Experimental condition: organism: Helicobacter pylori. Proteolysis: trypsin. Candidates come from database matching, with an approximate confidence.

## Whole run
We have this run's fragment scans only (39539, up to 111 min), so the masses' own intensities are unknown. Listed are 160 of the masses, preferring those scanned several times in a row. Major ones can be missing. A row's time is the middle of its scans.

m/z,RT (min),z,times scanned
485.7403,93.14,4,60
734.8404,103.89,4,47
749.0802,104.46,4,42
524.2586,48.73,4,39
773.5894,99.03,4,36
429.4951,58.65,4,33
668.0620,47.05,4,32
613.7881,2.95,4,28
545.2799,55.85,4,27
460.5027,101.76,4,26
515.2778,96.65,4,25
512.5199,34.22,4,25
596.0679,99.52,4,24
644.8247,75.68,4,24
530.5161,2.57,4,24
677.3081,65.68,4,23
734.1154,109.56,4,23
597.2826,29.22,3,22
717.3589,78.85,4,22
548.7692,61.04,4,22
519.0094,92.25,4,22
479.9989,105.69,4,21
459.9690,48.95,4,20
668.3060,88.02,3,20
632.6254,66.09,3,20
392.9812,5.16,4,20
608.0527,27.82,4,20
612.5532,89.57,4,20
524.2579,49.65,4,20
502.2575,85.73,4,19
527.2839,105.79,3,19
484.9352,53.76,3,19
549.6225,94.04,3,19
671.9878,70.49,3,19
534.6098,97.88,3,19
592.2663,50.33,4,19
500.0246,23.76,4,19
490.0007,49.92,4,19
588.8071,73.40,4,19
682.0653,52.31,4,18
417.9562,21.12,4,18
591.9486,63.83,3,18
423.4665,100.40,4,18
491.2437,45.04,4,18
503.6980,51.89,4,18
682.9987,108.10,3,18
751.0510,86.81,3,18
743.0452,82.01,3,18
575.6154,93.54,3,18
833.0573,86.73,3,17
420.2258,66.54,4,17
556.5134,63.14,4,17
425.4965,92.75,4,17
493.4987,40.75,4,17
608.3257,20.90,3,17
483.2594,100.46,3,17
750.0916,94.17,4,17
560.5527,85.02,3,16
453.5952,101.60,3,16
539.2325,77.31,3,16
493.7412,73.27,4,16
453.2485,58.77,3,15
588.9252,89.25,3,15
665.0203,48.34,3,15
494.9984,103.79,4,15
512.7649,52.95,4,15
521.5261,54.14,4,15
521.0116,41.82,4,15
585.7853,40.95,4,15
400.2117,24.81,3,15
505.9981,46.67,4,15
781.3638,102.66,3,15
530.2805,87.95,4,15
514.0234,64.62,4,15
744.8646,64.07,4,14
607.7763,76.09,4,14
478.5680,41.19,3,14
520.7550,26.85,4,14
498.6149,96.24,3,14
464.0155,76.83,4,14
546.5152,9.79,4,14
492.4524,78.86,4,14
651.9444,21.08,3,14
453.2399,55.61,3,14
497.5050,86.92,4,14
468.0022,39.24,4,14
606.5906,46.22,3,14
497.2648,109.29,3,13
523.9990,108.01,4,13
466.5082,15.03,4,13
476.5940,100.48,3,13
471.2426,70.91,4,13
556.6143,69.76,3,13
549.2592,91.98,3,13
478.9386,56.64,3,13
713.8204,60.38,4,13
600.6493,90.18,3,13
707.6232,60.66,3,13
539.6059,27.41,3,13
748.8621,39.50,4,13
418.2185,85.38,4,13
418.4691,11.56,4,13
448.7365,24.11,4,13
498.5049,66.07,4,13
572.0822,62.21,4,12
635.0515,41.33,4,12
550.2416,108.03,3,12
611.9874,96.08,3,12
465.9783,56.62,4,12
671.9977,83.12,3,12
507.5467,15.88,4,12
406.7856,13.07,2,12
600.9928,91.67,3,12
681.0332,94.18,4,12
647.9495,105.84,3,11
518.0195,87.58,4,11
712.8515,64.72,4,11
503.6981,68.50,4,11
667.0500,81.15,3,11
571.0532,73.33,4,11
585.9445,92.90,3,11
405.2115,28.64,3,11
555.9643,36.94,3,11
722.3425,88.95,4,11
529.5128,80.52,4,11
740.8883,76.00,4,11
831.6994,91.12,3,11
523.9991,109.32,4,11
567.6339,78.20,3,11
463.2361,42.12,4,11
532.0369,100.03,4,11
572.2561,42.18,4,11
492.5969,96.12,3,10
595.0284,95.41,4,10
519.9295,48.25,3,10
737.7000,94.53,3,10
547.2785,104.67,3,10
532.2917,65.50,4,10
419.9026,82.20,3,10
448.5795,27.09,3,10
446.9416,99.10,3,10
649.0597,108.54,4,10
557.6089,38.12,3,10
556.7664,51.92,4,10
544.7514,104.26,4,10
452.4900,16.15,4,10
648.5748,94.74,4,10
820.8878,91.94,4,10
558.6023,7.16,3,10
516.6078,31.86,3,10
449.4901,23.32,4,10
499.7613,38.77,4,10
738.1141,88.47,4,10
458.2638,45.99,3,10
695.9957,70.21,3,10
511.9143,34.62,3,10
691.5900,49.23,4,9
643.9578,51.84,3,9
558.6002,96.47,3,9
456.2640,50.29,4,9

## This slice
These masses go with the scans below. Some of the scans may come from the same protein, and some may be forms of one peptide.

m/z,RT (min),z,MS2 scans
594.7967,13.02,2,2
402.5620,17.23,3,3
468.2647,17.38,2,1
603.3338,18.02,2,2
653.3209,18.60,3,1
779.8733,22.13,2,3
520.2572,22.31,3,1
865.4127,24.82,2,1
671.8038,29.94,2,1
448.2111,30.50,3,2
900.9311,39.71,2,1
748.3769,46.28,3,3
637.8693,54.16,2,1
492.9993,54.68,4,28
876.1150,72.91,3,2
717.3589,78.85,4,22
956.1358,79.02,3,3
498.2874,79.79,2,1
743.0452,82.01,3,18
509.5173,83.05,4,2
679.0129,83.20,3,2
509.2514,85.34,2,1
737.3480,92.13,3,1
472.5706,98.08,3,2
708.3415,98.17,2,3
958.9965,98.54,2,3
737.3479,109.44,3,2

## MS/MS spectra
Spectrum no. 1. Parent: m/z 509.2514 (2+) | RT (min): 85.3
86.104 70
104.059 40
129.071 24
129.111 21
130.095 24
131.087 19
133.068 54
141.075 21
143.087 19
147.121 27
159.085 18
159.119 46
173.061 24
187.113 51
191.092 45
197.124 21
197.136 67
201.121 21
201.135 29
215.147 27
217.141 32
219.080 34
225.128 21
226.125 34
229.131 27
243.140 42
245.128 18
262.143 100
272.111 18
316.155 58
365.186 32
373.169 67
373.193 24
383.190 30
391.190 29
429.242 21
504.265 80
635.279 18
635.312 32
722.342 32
Sequences that fit:
1. [Gln->pyro-Glu]-QIASMLEDK (confidence 99%)
Matched peaks: 197.124 = a2, 225.128 = b2, 262.143 = y2, 365.186 = b4-H2O, 373.169 = y3-H2O, 383.190 = b4, 391.190 = y3, 504.265 = y4, 635.312 = y5, 722.342 = y6

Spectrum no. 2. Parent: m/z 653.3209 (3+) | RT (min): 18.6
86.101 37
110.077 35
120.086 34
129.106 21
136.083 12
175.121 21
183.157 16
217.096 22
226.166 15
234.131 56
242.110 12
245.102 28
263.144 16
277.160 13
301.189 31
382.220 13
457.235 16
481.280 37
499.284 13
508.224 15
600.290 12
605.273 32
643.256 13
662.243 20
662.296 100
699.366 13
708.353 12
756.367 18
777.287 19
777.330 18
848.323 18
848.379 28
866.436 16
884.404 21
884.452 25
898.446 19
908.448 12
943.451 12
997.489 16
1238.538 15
Sequences that fit:
1. VGDKVEAGQIIADGPSMDR (confidence 99%)
Matched peaks: 129.106 = a2, 175.121 = y1, 382.220 = b4-H2O, 481.280 = b5-H2O, 499.284 = b5, 508.224 = y4, 605.273 = y5, 662.296 = y6, 699.366 = b7, 756.367 = b8, 777.330 = y7, 848.379 = y8, 866.436 = b9-H2O, 884.452 = b9, 943.451 = y9-H2O

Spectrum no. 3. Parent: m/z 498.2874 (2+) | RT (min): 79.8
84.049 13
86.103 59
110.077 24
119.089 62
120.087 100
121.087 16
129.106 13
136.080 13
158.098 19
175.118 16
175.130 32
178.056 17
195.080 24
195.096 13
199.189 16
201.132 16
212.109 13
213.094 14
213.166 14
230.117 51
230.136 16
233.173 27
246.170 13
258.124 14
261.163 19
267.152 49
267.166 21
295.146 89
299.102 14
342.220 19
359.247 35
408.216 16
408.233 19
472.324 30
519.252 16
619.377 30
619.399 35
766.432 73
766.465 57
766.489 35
Sequences that fit:
1. TQFFIIAR (confidence 99%)
Matched peaks: 158.098 = y1-NH3, 175.118 = y1, 212.109 = b2-H2O, 213.094 = b2-NH3, 230.117 = b2, 342.220 = y3-NH3, 359.247 = y3, 408.233 = internal-FFI, 472.324 = y4, 619.399 = y5, 766.465 = y6

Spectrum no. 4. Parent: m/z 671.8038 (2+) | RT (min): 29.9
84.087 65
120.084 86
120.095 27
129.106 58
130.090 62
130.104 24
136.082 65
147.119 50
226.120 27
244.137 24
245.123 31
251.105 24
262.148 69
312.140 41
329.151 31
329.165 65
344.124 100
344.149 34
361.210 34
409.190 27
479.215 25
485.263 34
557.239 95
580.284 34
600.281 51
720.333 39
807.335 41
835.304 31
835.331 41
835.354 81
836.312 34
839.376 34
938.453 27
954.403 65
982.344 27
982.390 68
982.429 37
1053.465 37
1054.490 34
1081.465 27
Sequences that fit:
1. DGRPMDYFVDK (confidence 99%)
Matched peaks: 130.090 = y1-NH3, 244.137 = y2-H2O, 245.123 = y2-NH3, 262.148 = y2, 312.140 = b3-NH3, 329.151 = b3, 344.124 = internal-PMD, 361.210 = y3, 409.190 = b4-NH3, 557.239 = b5, 807.335 = a7, 835.331 = b7, 954.403 = a8, 982.390 = b8, 1053.465 = a9, 1081.465 = b9

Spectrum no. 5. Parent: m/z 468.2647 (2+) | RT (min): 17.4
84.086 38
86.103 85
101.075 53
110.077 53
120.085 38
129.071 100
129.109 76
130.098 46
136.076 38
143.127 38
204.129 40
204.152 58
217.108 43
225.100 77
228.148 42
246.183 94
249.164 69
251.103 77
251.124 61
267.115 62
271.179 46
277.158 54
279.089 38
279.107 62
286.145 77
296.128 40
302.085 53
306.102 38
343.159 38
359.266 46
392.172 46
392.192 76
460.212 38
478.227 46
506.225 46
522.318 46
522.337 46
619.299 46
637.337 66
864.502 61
Sequences that fit:
1. AGGLDYLVK (confidence 99%)
Matched peaks: 101.075 = a2, 129.071 = b2, 136.076 = imm(Y), 246.183 = y2, 286.145 = internal-GLD, 359.266 = y3, 392.192 = internal-LDY, 522.337 = y4, 637.337 = y5, 864.502 = y8

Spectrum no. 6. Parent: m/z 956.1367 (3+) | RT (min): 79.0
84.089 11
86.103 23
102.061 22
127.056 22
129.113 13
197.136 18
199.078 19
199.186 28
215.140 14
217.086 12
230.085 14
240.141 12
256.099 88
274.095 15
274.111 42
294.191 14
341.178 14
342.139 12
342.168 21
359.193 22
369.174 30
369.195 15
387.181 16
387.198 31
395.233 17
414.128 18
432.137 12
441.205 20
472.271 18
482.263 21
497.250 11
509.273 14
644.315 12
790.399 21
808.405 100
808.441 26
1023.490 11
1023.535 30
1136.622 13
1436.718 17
Sequences that fit:
1. GSEILIDDNSEVSANSVISKPTTNTFK (confidence 90%)
Matched peaks: 256.099 = b3-H2O, 274.111 = b3, 294.191 = y2, 359.193 = a4, 369.174 = b4-H2O, 387.181 = b4, 395.233 = y3, 432.137 = internal-DDNS, 482.263 = b5-H2O, 509.273 = y4, 790.399 = y7-H2O, 808.405 = y7, 1023.535 = y9, 1136.622 = y10, 1436.718 = y13

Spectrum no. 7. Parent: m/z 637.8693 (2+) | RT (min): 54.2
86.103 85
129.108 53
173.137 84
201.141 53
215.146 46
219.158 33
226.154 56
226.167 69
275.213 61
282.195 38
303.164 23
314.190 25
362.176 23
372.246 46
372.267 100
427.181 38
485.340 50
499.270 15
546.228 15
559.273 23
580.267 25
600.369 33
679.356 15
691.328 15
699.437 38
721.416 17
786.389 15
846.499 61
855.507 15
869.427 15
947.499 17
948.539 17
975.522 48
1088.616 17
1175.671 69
Sequences that fit:
1. VSIEFVDLPKK (confidence 99%)
Matched peaks: 275.213 = y2, 372.267 = y3, 485.340 = y4, 600.369 = y5, 699.437 = y6, 846.499 = y7, 975.522 = y8, 1088.616 = y9, 1175.671 = y10

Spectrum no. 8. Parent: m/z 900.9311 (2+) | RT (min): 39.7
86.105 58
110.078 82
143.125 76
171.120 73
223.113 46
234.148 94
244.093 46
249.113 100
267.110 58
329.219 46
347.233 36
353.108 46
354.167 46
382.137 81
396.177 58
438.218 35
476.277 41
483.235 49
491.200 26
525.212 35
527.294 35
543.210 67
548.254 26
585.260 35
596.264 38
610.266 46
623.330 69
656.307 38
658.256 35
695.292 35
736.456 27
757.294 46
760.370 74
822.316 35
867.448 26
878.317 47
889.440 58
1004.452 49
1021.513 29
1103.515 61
Sequences that fit:
1. AVLGNNEVDEHFELSK (confidence 99%)
Matched peaks: 171.120 = b2, 234.148 = y2, 329.219 = y3-H2O, 347.233 = y3, 382.137 = internal-DEH, 438.218 = b5-NH3, 476.277 = y4, 623.330 = y5, 760.370 = y6, 889.440 = y7, 1004.452 = y8, 1103.515 = y9

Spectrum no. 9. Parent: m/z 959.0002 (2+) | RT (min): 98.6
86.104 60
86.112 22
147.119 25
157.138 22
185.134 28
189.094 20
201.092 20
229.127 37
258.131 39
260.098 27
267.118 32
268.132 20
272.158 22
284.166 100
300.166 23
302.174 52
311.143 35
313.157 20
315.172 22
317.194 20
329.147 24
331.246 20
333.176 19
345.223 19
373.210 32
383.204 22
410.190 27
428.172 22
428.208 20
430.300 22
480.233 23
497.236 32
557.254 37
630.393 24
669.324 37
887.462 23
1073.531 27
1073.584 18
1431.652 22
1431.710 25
Sequences that fit:
1. TSIAISDGVSVEQAEVLAK (confidence 99%)
Matched peaks: 147.119 = y1, 189.094 = b2, 272.158 = internal-SIA, 284.166 = b3-H2O, 302.174 = b3, 329.147 = internal-EQA, 331.246 = y3, 373.210 = b4, 430.300 = y4, 630.393 = y6, 887.462 = y8, 1073.584 = y10, 1431.710 = y14

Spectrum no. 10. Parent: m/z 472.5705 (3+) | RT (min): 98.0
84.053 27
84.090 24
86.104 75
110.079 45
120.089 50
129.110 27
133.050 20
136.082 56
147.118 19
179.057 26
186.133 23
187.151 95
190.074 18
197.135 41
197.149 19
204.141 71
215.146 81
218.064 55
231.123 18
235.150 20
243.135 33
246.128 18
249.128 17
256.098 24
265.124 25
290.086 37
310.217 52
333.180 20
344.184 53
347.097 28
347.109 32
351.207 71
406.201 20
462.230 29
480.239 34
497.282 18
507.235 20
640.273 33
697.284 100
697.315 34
Sequences that fit:
1. ITLEYVGC[Carbamidomethyl]EFGK (confidence 99%)
Matched peaks: 147.118 = y1, 187.151 = a2, 197.135 = b2-H2O, 204.141 = y2, 215.146 = b2, 218.064 = internal-GC[Carbamidomethyl], 243.135 = internal-LE, 290.086 = internal-C[Carbamidomethyl]E, 310.217 = b3-H2O, 344.184 = internal-TLE, 347.109 = internal-GC[Carbamidomethyl]E, 351.207 = y3, 406.201 = internal-LEY, 462.230 = y4-H2O, 480.239 = y4, 640.273 = y5, 697.284 = y6

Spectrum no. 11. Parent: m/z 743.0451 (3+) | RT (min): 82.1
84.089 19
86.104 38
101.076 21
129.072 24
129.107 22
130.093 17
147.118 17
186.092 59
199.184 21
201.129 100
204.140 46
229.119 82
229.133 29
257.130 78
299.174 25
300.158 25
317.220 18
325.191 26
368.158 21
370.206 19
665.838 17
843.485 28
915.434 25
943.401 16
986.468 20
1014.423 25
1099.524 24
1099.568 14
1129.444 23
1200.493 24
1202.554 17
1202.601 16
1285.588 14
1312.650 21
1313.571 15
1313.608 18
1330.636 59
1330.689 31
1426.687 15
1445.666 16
Sequences that fit:
1. VEAGQIIADGPSMDRGELALGK (confidence 90%)
Matched peaks: 147.118 = y1, 201.129 = a2, 204.140 = y2, 229.119 = b2, 257.130 = internal-AGQ, 299.174 = internal-GQI, 300.158 = b3, 317.220 = y3, 370.206 = internal-AGQI, 665.838 = y13++, 843.485 = y8, 1312.650 = y13-H2O, 1313.608 = y13-NH3, 1330.689 = y13, 1445.666 = y14

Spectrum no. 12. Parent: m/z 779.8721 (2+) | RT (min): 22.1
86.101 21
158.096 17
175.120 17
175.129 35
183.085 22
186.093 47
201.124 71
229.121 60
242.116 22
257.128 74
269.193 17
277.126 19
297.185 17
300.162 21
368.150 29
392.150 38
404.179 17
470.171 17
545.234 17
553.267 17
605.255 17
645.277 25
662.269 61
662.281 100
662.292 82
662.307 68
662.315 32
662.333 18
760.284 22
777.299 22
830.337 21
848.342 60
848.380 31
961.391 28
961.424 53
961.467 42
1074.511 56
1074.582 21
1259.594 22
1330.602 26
Against scan 2, this peptide measures about 399.21 Da lighter. Recurring here: that scan's y1 and y6. Moved by the same mass: scan 2's b7 to 300.162 (b3 here).
Sequences that fit:
1. VEAGQIIADGPSMDR (confidence 99%)
Matched peaks: 158.096 = y1-NH3, 175.120 = y1, 201.124 = a2, 229.121 = b2, 300.162 = b3, 605.255 = y5, 645.277 = y6-NH3, 662.292 = y6, 760.284 = y7-NH3, 777.299 = y7, 830.337 = y8-H2O, 848.342 = y8, 961.424 = y9, 1074.511 = y10, 1259.594 = y12, 1330.602 = y13

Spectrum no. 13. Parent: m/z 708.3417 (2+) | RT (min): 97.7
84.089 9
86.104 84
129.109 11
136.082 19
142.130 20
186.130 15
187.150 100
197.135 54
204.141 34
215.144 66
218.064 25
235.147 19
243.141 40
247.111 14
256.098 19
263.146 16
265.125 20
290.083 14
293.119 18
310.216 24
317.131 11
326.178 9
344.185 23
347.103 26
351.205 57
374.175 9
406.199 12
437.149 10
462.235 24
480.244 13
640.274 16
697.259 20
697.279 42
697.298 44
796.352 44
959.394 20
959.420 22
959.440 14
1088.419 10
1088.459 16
Same neutral mass as scan 10, in a different charge state and at about the same time. Recurring here: that scan's b2, y2, y3, y4, y5 and y6.
Sequences that fit:
1. ITLEYVGC[Carbamidomethyl]EFGK (confidence 99%)
Matched peaks: 187.150 = a2, 197.135 = b2-H2O, 204.141 = y2, 215.144 = b2, 290.083 = internal-C[Carbamidomethyl]E, 310.216 = b3-H2O, 317.131 = internal-VGC[Carbamidomethyl], 344.185 = internal-TLE, 347.103 = internal-GC[Carbamidomethyl]E, 351.205 = y3, 406.199 = internal-LEY, 437.149 = internal-C[Carbamidomethyl]EF, 462.235 = y4-H2O, 480.244 = y4, 640.274 = y5, 697.298 = y6, 796.352 = y7, 959.420 = y8, 1088.459 = y9

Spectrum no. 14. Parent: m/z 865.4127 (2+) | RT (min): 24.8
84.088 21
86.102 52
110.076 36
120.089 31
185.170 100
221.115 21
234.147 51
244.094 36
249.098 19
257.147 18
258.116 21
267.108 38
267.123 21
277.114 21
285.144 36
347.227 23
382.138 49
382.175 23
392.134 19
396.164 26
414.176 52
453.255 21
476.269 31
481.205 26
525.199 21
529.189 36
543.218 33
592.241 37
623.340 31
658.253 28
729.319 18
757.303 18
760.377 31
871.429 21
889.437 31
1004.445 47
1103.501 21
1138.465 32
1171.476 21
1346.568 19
Relative to scan 8, this peptide measures about 71.04 Da lighter. Recurring here: that scan's y2, y3, y4, y5, y6, y7, y8 and y9.
Sequences that fit:
1. VLGNNEVDEHFELSK (confidence 99%)
Matched peaks: 185.170 = a2, 234.147 = y2, 347.227 = y3, 382.138 = internal-DEH, 396.164 = internal-EHF-H2O, 414.176 = internal-EHF, 476.269 = y4, 481.205 = internal-VDEH, 543.218 = internal-EHFE, 623.340 = y5, 760.377 = y6, 871.429 = y7-H2O, 889.437 = y7, 1004.445 = y8, 1103.501 = y9, 1346.568 = y11

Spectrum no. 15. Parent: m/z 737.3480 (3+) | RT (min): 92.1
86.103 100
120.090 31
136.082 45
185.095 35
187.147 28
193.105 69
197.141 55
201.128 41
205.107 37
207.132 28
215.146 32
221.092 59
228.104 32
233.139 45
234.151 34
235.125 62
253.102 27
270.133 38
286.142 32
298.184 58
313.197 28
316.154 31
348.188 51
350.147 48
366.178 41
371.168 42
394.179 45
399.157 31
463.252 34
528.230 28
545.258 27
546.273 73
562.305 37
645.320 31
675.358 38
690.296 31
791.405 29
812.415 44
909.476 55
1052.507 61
Sequences that fit:
1. LTTMSGTFDSLM[Oxidation]PHDLVNSK (confidence 45%)
2. LTTM[Oxidation]SGTFDSLMPHDLVNSK (confidence 40%)
Positional isomers that this scan does not fully resolve.
Matched peaks, assuming the first: 187.147 = a2, 215.146 = b2, 234.151 = y2, 298.184 = b3-H2O, 316.154 = internal-DSL, 348.188 = y3, 350.147 = internal-PHD, 366.178 = internal-HDL, 562.305 = internal-PHDLV, 675.358 = y6, 812.415 = y7, 909.476 = y8

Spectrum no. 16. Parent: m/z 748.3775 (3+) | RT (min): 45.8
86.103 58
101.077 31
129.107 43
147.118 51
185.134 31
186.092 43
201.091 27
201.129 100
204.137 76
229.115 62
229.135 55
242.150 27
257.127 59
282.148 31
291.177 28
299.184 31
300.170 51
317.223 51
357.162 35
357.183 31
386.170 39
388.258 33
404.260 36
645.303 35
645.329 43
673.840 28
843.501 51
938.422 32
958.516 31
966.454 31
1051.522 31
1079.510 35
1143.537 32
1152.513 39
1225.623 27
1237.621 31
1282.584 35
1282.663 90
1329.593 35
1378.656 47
Compared with scan 11, this peptide measures about 16.00 Da heavier. Shared peaks include scan 11's b2, y1, y2, y3 and y8. Moved by the same mass, divided by the ion's charge: that scan's y13++ to 673.840.
Sequences that fit:
1. VEAGQIIADGPSM[Oxidation]DRGELALGK (confidence 99%)
Matched peaks: 147.118 = y1, 201.129 = a2, 204.137 = y2, 229.115 = b2, 242.150 = internal-ALG, 257.127 = internal-AGQ, 282.148 = b3-H2O, 317.223 = y3, 357.183 = b4, 386.170 = internal-EAGQ, 388.258 = y4, 645.329 = y12++, 673.840 = y13++, 843.501 = y8, 958.516 = y9, 1051.522 = b11, 1282.663 = y13-CH4SO

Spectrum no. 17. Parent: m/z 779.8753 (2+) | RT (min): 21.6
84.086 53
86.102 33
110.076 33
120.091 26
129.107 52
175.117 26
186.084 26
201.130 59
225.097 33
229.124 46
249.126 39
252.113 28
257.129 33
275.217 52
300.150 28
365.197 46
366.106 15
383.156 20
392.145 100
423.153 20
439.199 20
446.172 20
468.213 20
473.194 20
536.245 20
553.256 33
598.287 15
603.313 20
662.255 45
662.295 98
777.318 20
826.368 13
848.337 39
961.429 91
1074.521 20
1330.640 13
The same precursor as scan 12. The peaks in common include scan 12's b2, y1, y6, y8, y9 and y10.
Sequences that fit:
1. VEAGQIIADGPSMDR (confidence 99%)
Matched peaks: 175.117 = y1, 201.130 = a2, 229.124 = b2, 257.129 = internal-AGQ, 300.150 = b3, 468.213 = b5-NH3, 662.295 = y6, 777.318 = y7, 848.337 = y8, 961.429 = y9, 1074.521 = y10, 1330.640 = y13

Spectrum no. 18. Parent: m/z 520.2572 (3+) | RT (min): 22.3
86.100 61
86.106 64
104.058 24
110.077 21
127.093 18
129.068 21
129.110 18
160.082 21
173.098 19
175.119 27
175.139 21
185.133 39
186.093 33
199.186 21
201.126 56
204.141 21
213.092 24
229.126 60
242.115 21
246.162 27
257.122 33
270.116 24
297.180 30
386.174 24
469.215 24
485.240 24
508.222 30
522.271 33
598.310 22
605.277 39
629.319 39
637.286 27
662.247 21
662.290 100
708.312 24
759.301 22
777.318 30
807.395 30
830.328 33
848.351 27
Same neutral mass as scan 17, at another charge. Shared peaks include scan 17's b2, y1, y6, y7 and y8.
Sequences that fit:
1. VEAGQIIADGPSMDR (confidence 99%)
Matched peaks: 175.119 = y1, 201.126 = a2, 229.126 = b2, 242.115 = internal-GPS, 257.122 = internal-AGQ, 485.240 = b5, 508.222 = y4, 598.310 = b6, 605.277 = y5, 662.290 = y6, 759.301 = y7-H2O, 777.318 = y7, 830.328 = y8-H2O, 848.351 = y8

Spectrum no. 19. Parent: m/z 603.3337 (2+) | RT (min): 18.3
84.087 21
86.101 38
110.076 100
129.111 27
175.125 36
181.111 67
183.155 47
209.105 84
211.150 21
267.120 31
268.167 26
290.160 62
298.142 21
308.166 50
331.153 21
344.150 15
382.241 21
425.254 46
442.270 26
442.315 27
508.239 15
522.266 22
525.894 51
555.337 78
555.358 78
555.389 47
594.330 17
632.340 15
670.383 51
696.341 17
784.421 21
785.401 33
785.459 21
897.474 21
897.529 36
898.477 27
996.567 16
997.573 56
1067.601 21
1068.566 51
Sequences that fit:
1. HAVIN[Deamidated]DLPLGR (confidence 60%)
2. HAVINDLPLGR picked at isotope +1 (confidence 35%)
Deamidation and a 13C precursor both add about 1 Da.
Matched peaks, assuming the first: 110.076 = a1, 129.111 = imm(R), 175.125 = y1, 181.111 = a2, 209.105 = b2, 268.167 = internal-PLG, 290.160 = b3-H2O, 308.166 = b3, 425.254 = y4-NH3, 442.270 = y4, 555.358 = y5, 594.330 = precursor-H2O++, 670.383 = y6, 785.401 = y7, 898.477 = y8, 997.573 = y9, 1068.566 = y10

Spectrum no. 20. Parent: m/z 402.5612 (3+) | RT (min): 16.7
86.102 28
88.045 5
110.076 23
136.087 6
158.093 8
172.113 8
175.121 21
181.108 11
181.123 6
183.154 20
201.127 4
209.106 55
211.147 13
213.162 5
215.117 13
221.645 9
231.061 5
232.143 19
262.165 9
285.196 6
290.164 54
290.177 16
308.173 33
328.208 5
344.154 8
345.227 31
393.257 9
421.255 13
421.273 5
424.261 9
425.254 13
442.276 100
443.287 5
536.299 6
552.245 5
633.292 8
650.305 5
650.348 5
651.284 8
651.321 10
Sequences that fit:
1. HAVIN[Deamidated]DLPLGR (confidence 60%)
2. HAVINDLPLGR picked at isotope +1 (confidence 35%)
Deamidation and a 13C precursor both add about 1 Da.
Matched peaks, assuming the first: 110.076 = a1, 158.093 = y1-NH3, 175.121 = y1, 181.108 = a2, 183.154 = internal-LP-CO, 209.106 = b2, 211.147 = internal-LP, 213.162 = internal-VI, 215.117 = y2-NH3, 221.645 = y4++, 231.061 = internal-N[Deamidated]D, 232.143 = y2, 290.164 = b3-H2O, 308.173 = b3, 328.208 = y3-NH3, 344.154 = internal-IN[Deamidated]D, 345.227 = y3, 421.255 = b4, 425.254 = y4-NH3, 442.276 = y4, 443.287 = y4 iso1, 536.299 = b5, 633.292 = b6-H2O, 651.321 = b6

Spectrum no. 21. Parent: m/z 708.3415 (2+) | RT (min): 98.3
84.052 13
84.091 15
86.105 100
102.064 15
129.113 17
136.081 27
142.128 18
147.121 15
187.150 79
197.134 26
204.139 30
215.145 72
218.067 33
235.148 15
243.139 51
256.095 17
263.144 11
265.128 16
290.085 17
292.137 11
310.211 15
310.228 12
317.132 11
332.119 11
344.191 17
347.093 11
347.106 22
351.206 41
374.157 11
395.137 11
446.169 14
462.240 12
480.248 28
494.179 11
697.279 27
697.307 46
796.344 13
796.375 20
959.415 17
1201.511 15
The same precursor as scan 13. Shared peaks include that scan's b2, y2, y3, y4, y6 and y8.
Sequences that fit:
1. ITLEYVGC[Carbamidomethyl]EFGK (confidence 99%)
Matched peaks: 187.150 = a2, 197.134 = b2-H2O, 204.139 = y2, 215.145 = b2, 235.148 = internal-YV-CO, 243.139 = internal-LE, 263.144 = internal-YV, 290.085 = internal-C[Carbamidomethyl]E, 310.211 = b3-H2O, 317.132 = internal-VGC[Carbamidomethyl], 344.191 = internal-TLE, 347.106 = internal-GC[Carbamidomethyl]E, 351.206 = y3, 446.169 = internal-VGC[Carbamidomethyl]E, 462.240 = y4-H2O, 480.248 = y4, 494.179 = internal-GC[Carbamidomethyl]EF, 697.307 = y6, 796.375 = y7, 959.415 = y8, 1201.511 = y10

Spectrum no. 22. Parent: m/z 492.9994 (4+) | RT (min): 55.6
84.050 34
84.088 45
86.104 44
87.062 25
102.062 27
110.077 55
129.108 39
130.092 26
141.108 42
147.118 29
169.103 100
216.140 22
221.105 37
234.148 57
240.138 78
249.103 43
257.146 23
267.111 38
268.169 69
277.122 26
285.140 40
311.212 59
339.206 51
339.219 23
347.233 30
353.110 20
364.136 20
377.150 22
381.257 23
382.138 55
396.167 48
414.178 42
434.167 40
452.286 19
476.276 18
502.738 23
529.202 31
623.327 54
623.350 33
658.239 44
Against scan 8, the neutral mass is about 168.12 Da heavier. Recurring here: scan 8's y2, y3 and y4.
Sequences that fit:
1. APAVLGNNEVDEHFELSK (confidence 99%)
Matched peaks: 130.092 = y1-NH3, 141.108 = a2, 147.118 = y1, 169.103 = b2, 216.140 = y2-H2O, 234.148 = y2, 240.138 = b3, 268.169 = internal-PAV, 311.212 = a4, 339.206 = b4, 347.233 = y3, 381.257 = internal-PAVL, 382.138 = internal-DEH, 396.167 = internal-EHF-H2O, 414.178 = internal-EHF, 452.286 = b5, 476.276 = y4, 502.738 = y8++, 529.202 = internal-DEHF, 623.350 = b7

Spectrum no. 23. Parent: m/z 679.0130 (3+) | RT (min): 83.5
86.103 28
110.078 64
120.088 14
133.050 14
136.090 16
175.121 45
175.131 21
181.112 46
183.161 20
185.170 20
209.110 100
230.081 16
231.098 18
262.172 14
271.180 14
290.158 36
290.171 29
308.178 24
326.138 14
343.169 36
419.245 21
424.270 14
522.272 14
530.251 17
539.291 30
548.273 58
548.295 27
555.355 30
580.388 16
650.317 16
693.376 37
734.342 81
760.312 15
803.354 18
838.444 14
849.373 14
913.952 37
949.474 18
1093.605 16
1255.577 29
Sequences that fit:
1. HAVINDLPLGRN[Deamidated]ADEMLR (confidence 98%)
Matched peaks: 136.090 = y2-NH3++, 175.121 = y1, 181.112 = a2, 209.110 = b2, 230.081 = internal-ND, 271.180 = y2-NH3, 290.158 = b3-H2O, 308.178 = b3, 343.169 = internal-RN[Deamidated]A, 419.245 = y3, 424.270 = internal-PLGR, 539.291 = internal-PLGRN[Deamidated], 548.295 = y4, 650.317 = b6, 693.376 = y12++, 734.342 = y6, 849.373 = y7, 913.952 = y16++, 949.474 = y17++, 1255.577 = y11-NH3

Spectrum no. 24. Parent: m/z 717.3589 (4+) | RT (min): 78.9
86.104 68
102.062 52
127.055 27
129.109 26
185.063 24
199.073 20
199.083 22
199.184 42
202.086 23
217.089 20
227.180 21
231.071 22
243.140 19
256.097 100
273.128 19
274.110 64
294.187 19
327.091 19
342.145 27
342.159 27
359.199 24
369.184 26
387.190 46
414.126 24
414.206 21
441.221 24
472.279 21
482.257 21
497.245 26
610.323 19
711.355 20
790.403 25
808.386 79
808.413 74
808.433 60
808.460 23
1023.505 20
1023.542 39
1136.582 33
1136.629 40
Same neutral mass as scan 6, in a different charge state and at about the same time. Shared peaks include scan 6's b3, b4, y2, y7, y9 and y10.
Sequences that fit:
1. GSEILIDDNSEVSANSVISKPTTNTFK (confidence 90%)
Matched peaks: 127.055 = b2-H2O, 256.097 = b3-H2O, 274.110 = b3, 294.187 = y2, 359.199 = a4, 369.184 = b4-H2O, 387.190 = b4, 414.206 = internal-PTTN, 482.257 = b5-H2O, 610.323 = y5, 711.355 = y6, 790.403 = y7-H2O, 808.413 = y7, 1023.542 = y9, 1136.629 = y10

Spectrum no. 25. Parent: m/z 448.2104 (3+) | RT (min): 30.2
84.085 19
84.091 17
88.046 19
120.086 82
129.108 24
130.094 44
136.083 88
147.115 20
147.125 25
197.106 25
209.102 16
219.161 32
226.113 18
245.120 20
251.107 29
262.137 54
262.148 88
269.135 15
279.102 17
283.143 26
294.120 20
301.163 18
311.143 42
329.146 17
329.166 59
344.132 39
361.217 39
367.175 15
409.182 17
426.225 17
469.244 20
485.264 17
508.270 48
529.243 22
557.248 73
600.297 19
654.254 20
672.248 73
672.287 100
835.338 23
Same neutral mass as scan 4, in a different charge state and at about the same time. Recurring here: scan 4's b5, b7 and y3.
Sequences that fit:
1. DGRPMDYFVDK (confidence 99%)
Matched peaks: 84.085 = imm(K-NH3), 147.115 = y1, 245.120 = y2-NH3, 251.107 = internal-DY-CO, 262.137 = y2, 279.102 = internal-DY, 301.163 = a3, 311.143 = b3-H2O, 329.166 = b3, 344.132 = internal-PMD, 361.217 = y3, 409.182 = b4-NH3, 426.225 = b4, 508.270 = y4, 557.248 = b5, 654.254 = b6-H2O, 672.287 = b6, 835.338 = b7

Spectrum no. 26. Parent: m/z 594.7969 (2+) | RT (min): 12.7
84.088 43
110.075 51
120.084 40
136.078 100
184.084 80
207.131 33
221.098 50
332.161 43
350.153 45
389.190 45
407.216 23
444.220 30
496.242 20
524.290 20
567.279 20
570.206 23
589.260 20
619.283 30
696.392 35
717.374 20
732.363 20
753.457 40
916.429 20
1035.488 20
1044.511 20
Sequences that fit: no peptide assigned

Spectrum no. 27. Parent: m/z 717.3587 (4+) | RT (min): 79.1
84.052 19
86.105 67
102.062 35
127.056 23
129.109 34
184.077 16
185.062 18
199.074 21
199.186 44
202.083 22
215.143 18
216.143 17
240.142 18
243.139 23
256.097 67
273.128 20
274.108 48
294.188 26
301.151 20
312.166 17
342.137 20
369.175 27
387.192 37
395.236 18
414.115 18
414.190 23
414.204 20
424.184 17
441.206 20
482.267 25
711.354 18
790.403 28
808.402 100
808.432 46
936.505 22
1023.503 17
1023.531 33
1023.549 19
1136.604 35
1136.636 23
Same precursor as scan 24 and at about the same time. Recurring here: that scan's b3, b4, y2, y6, y7, y9 and y10.
Sequences that fit:
1. GSEILIDDNSEVSANSVISKPTTNTFK (confidence 90%)
Matched peaks: 127.056 = b2-H2O, 256.097 = b3-H2O, 274.108 = b3, 294.188 = y2, 301.151 = internal-NSV, 369.175 = b4-H2O, 387.192 = b4, 395.236 = y3, 414.204 = internal-PTTN, 482.267 = b5-H2O, 711.354 = y6, 790.403 = y7-H2O, 808.432 = y7, 936.505 = y8, 1023.549 = y9, 1136.636 = y10

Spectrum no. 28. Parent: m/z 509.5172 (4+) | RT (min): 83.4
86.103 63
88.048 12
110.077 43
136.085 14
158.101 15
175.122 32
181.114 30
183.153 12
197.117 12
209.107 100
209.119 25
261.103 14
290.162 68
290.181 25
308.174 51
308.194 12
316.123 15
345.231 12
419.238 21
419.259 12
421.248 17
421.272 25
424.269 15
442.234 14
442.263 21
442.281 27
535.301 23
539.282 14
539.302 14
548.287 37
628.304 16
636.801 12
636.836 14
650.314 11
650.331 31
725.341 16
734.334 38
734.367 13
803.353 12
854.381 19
The same neutral mass as scan 23, in a different charge state and at about the same time. Shared peaks include that scan's b2, b3, b6, y1, y3, y4 and y6.
Sequences that fit:
1. HAVINDLPLGRN[Deamidated]ADEMLR (confidence 60%)
2. HAVINDLPLGRNADEMLR picked at isotope +1 (confidence 35%)
Deamidation and a 13C precursor both add about 1 Da.
Matched peaks, assuming the first: 175.122 = y1, 181.114 = a2, 209.107 = b2, 290.162 = b3-H2O, 308.174 = b3, 419.238 = y3, 421.248 = b4, 424.269 = internal-PLGR, 442.234 = internal-VIND, 535.301 = b5, 539.302 = internal-PLGRN[Deamidated], 548.287 = y4, 628.304 = y11-NH3++, 636.836 = y11++, 650.331 = b6, 734.334 = y6

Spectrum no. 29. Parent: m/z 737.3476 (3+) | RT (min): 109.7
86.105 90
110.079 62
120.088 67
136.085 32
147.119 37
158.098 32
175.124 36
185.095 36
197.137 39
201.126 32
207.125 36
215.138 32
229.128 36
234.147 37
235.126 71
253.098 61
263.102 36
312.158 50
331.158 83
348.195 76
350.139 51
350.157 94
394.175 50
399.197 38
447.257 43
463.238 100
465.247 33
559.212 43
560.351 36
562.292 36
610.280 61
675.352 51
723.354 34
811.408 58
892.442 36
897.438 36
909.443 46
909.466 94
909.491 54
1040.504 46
Sequences that fit:
1. LTTM[Oxidation]SGTFDSLMPHDLVNSK (confidence 80%)
2. LTTMSGTFDSLM[Oxidation]PHDLVNSK (confidence 10%)
Positional isomers that this scan does not fully resolve.
Matched peaks, assuming the first: 147.119 = y1, 197.137 = b2-H2O, 215.138 = b2, 234.147 = y2, 331.158 = y3-NH3, 348.195 = y3, 350.139 = internal-TTM[Oxidation], 447.257 = y4, 463.238 = b4, 465.247 = internal-HDLV, 560.351 = y5, 675.352 = y6, 892.442 = y8-NH3, 909.491 = y8, 1040.504 = y9

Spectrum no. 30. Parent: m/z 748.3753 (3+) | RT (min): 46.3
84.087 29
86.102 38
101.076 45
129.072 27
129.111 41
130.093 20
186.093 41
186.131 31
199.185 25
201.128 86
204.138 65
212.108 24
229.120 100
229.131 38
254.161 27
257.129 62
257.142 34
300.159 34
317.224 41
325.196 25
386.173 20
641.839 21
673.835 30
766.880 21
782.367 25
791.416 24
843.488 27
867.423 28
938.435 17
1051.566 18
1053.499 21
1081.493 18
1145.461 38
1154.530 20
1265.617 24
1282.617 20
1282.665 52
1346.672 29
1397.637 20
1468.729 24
Same precursor as scan 16. The peaks in common include that scan's b2, y2, y3, y8 and y13++.
Sequences that fit:
1. VEAGQIIADGPSM[Oxidation]DRGELALGK (confidence 90%)
Matched peaks: 201.128 = a2, 204.138 = y2, 229.120 = b2, 257.129 = internal-AGQ, 300.159 = b3, 317.224 = y3, 386.173 = internal-EAGQ, 641.839 = y13-CH4SO++, 673.835 = y13++, 766.880 = y15++, 843.488 = y8, 1051.566 = b11, 1346.672 = y13

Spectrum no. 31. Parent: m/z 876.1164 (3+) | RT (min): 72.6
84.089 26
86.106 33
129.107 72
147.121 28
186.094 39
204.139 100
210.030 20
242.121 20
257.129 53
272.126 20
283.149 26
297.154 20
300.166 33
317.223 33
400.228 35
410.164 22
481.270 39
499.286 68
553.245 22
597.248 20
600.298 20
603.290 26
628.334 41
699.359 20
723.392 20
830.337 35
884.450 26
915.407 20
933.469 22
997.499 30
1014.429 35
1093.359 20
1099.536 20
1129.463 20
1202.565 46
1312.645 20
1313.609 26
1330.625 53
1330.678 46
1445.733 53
Compared with scan 11, this peptide measures about 399.21 Da heavier. Shared peaks include scan 11's y2, y3 and y13. Moved by the same mass: that scan's b2 to 628.334 (b6 here), b3 to 699.359 (b7 here).
Sequences that fit:
1. VGDKVEAGQIIADGPSMDRGELALGK (confidence 90%)
Matched peaks: 129.107 = a2, 204.139 = y2, 257.129 = internal-AGQ, 272.126 = b3, 317.223 = y3, 400.228 = b4, 481.270 = b5-H2O, 499.286 = b5, 628.334 = b6, 699.359 = b7, 884.450 = b9, 997.499 = b10, 1312.645 = y13-H2O, 1313.609 = y13-NH3, 1330.678 = y13, 1445.733 = y14

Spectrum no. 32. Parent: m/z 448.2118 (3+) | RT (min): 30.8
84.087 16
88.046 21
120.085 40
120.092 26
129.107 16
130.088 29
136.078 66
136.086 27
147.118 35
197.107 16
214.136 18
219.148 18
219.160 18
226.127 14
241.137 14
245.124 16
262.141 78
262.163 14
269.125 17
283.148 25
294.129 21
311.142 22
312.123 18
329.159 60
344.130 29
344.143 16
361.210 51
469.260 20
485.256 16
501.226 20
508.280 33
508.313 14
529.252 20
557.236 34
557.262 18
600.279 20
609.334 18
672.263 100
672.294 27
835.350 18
The same precursor as scan 25. Shared peaks include that scan's b3, b6, b7, y1, y2, y3 and y4.
Sequences that fit:
1. DGRPMDYFVDK (confidence 99%)
Matched peaks: 130.088 = y1-NH3, 136.078 = imm(Y), 147.118 = y1, 214.136 = internal-GR, 262.141 = y2, 311.142 = b3-H2O, 329.159 = b3, 344.130 = internal-PMD, 361.210 = y3, 508.280 = y4, 529.252 = a5, 557.262 = b5, 672.294 = b6, 835.350 = b7

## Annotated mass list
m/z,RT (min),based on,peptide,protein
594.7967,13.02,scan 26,no label,-
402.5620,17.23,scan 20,HAVIN[Deamidated]DLPLGR (uncertain),ahpC
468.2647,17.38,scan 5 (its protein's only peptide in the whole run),AGGLDYLVK,dcuA (rests on one peptide)
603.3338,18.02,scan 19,HAVIN[Deamidated]DLPLGR (uncertain),ahpC
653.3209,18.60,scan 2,VGDKVEAGQIIADGPSMDR,a variant or close relative of rpoBC
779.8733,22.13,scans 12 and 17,VEAGQIIADGPSMDR,a variant or close relative of rpoBC
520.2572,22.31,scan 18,VEAGQIIADGPSMDR,a variant or close relative of rpoBC
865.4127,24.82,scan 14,VLGNNEVDEHFELSK,ahpC
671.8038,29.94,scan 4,DGRPMDYFVDK,a variant or close relative of rpoBC
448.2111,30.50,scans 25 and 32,DGRPMDYFVDK,a variant or close relative of rpoBC
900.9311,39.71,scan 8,AVLGNNEVDEHFELSK,ahpC
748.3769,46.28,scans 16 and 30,VEAGQIIADGPSM[Oxidation]DRGELALGK,a variant or close relative of rpoBC
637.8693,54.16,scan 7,VSIEFVDLPKK,pgbA
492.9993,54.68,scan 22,APAVLGNNEVDEHFELSK,ahpC
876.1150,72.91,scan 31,VGDKVEAGQIIADGPSMDRGELALGK,a variant or close relative of rpoBC
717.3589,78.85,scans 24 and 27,GSEILIDDNSEVSANSVISKPTTNTFK,a variant or close relative of rpoBC
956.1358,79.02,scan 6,GSEILIDDNSEVSANSVISKPTTNTFK,a variant or close relative of rpoBC
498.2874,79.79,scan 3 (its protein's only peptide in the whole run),TQFFIIAR,Uncharacterized protein (A0ABD6QXZ3) (rests on one peptide)
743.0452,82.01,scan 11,VEAGQIIADGPSMDRGELALGK,a variant or close relative of rpoBC
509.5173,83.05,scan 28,HAVINDLPLGRN[Deamidated]ADEMLR (uncertain),ahpC
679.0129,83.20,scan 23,HAVINDLPLGRN[Deamidated]ADEMLR,ahpC
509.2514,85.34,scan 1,[Gln->pyro-Glu]-QIASMLEDK,a variant or close relative of rpoBC
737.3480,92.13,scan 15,LTTMSGTFDSLM[Oxidation]PHDLVNSK (site uncertain),a variant or close relative of rpoBC
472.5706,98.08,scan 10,ITLEYVGC[Carbamidomethyl]EFGK,a variant or close relative of rpoBC
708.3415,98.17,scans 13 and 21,ITLEYVGC[Carbamidomethyl]EFGK,a variant or close relative of rpoBC
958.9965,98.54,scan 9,TSIAISDGVSVEQAEVLAK,a variant or close relative of rpoBC
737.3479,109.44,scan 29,LTTM[Oxidation]SGTFDSLMPHDLVNSK (site uncertain),a variant or close relative of rpoBC

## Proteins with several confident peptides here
- Scans 1, 2, 4, 6, 9, 10, 11, 12, 13, 15, 16, 17, 18, 21, 24, 25, 27, 29, 30, 31 and 32: 10 peptides of Bifunctional DNA-directed RNA polymerase subunit beta-beta' (rpoBC, O25806) or of its close relatives.
- Scans 8, 14, 19, 20, 22, 23 and 28: 5 peptides of Alkyl hydroperoxide reductase C (ahpC, P21762). These scans cover residues 12-29 and 137-154 of its 198 residues.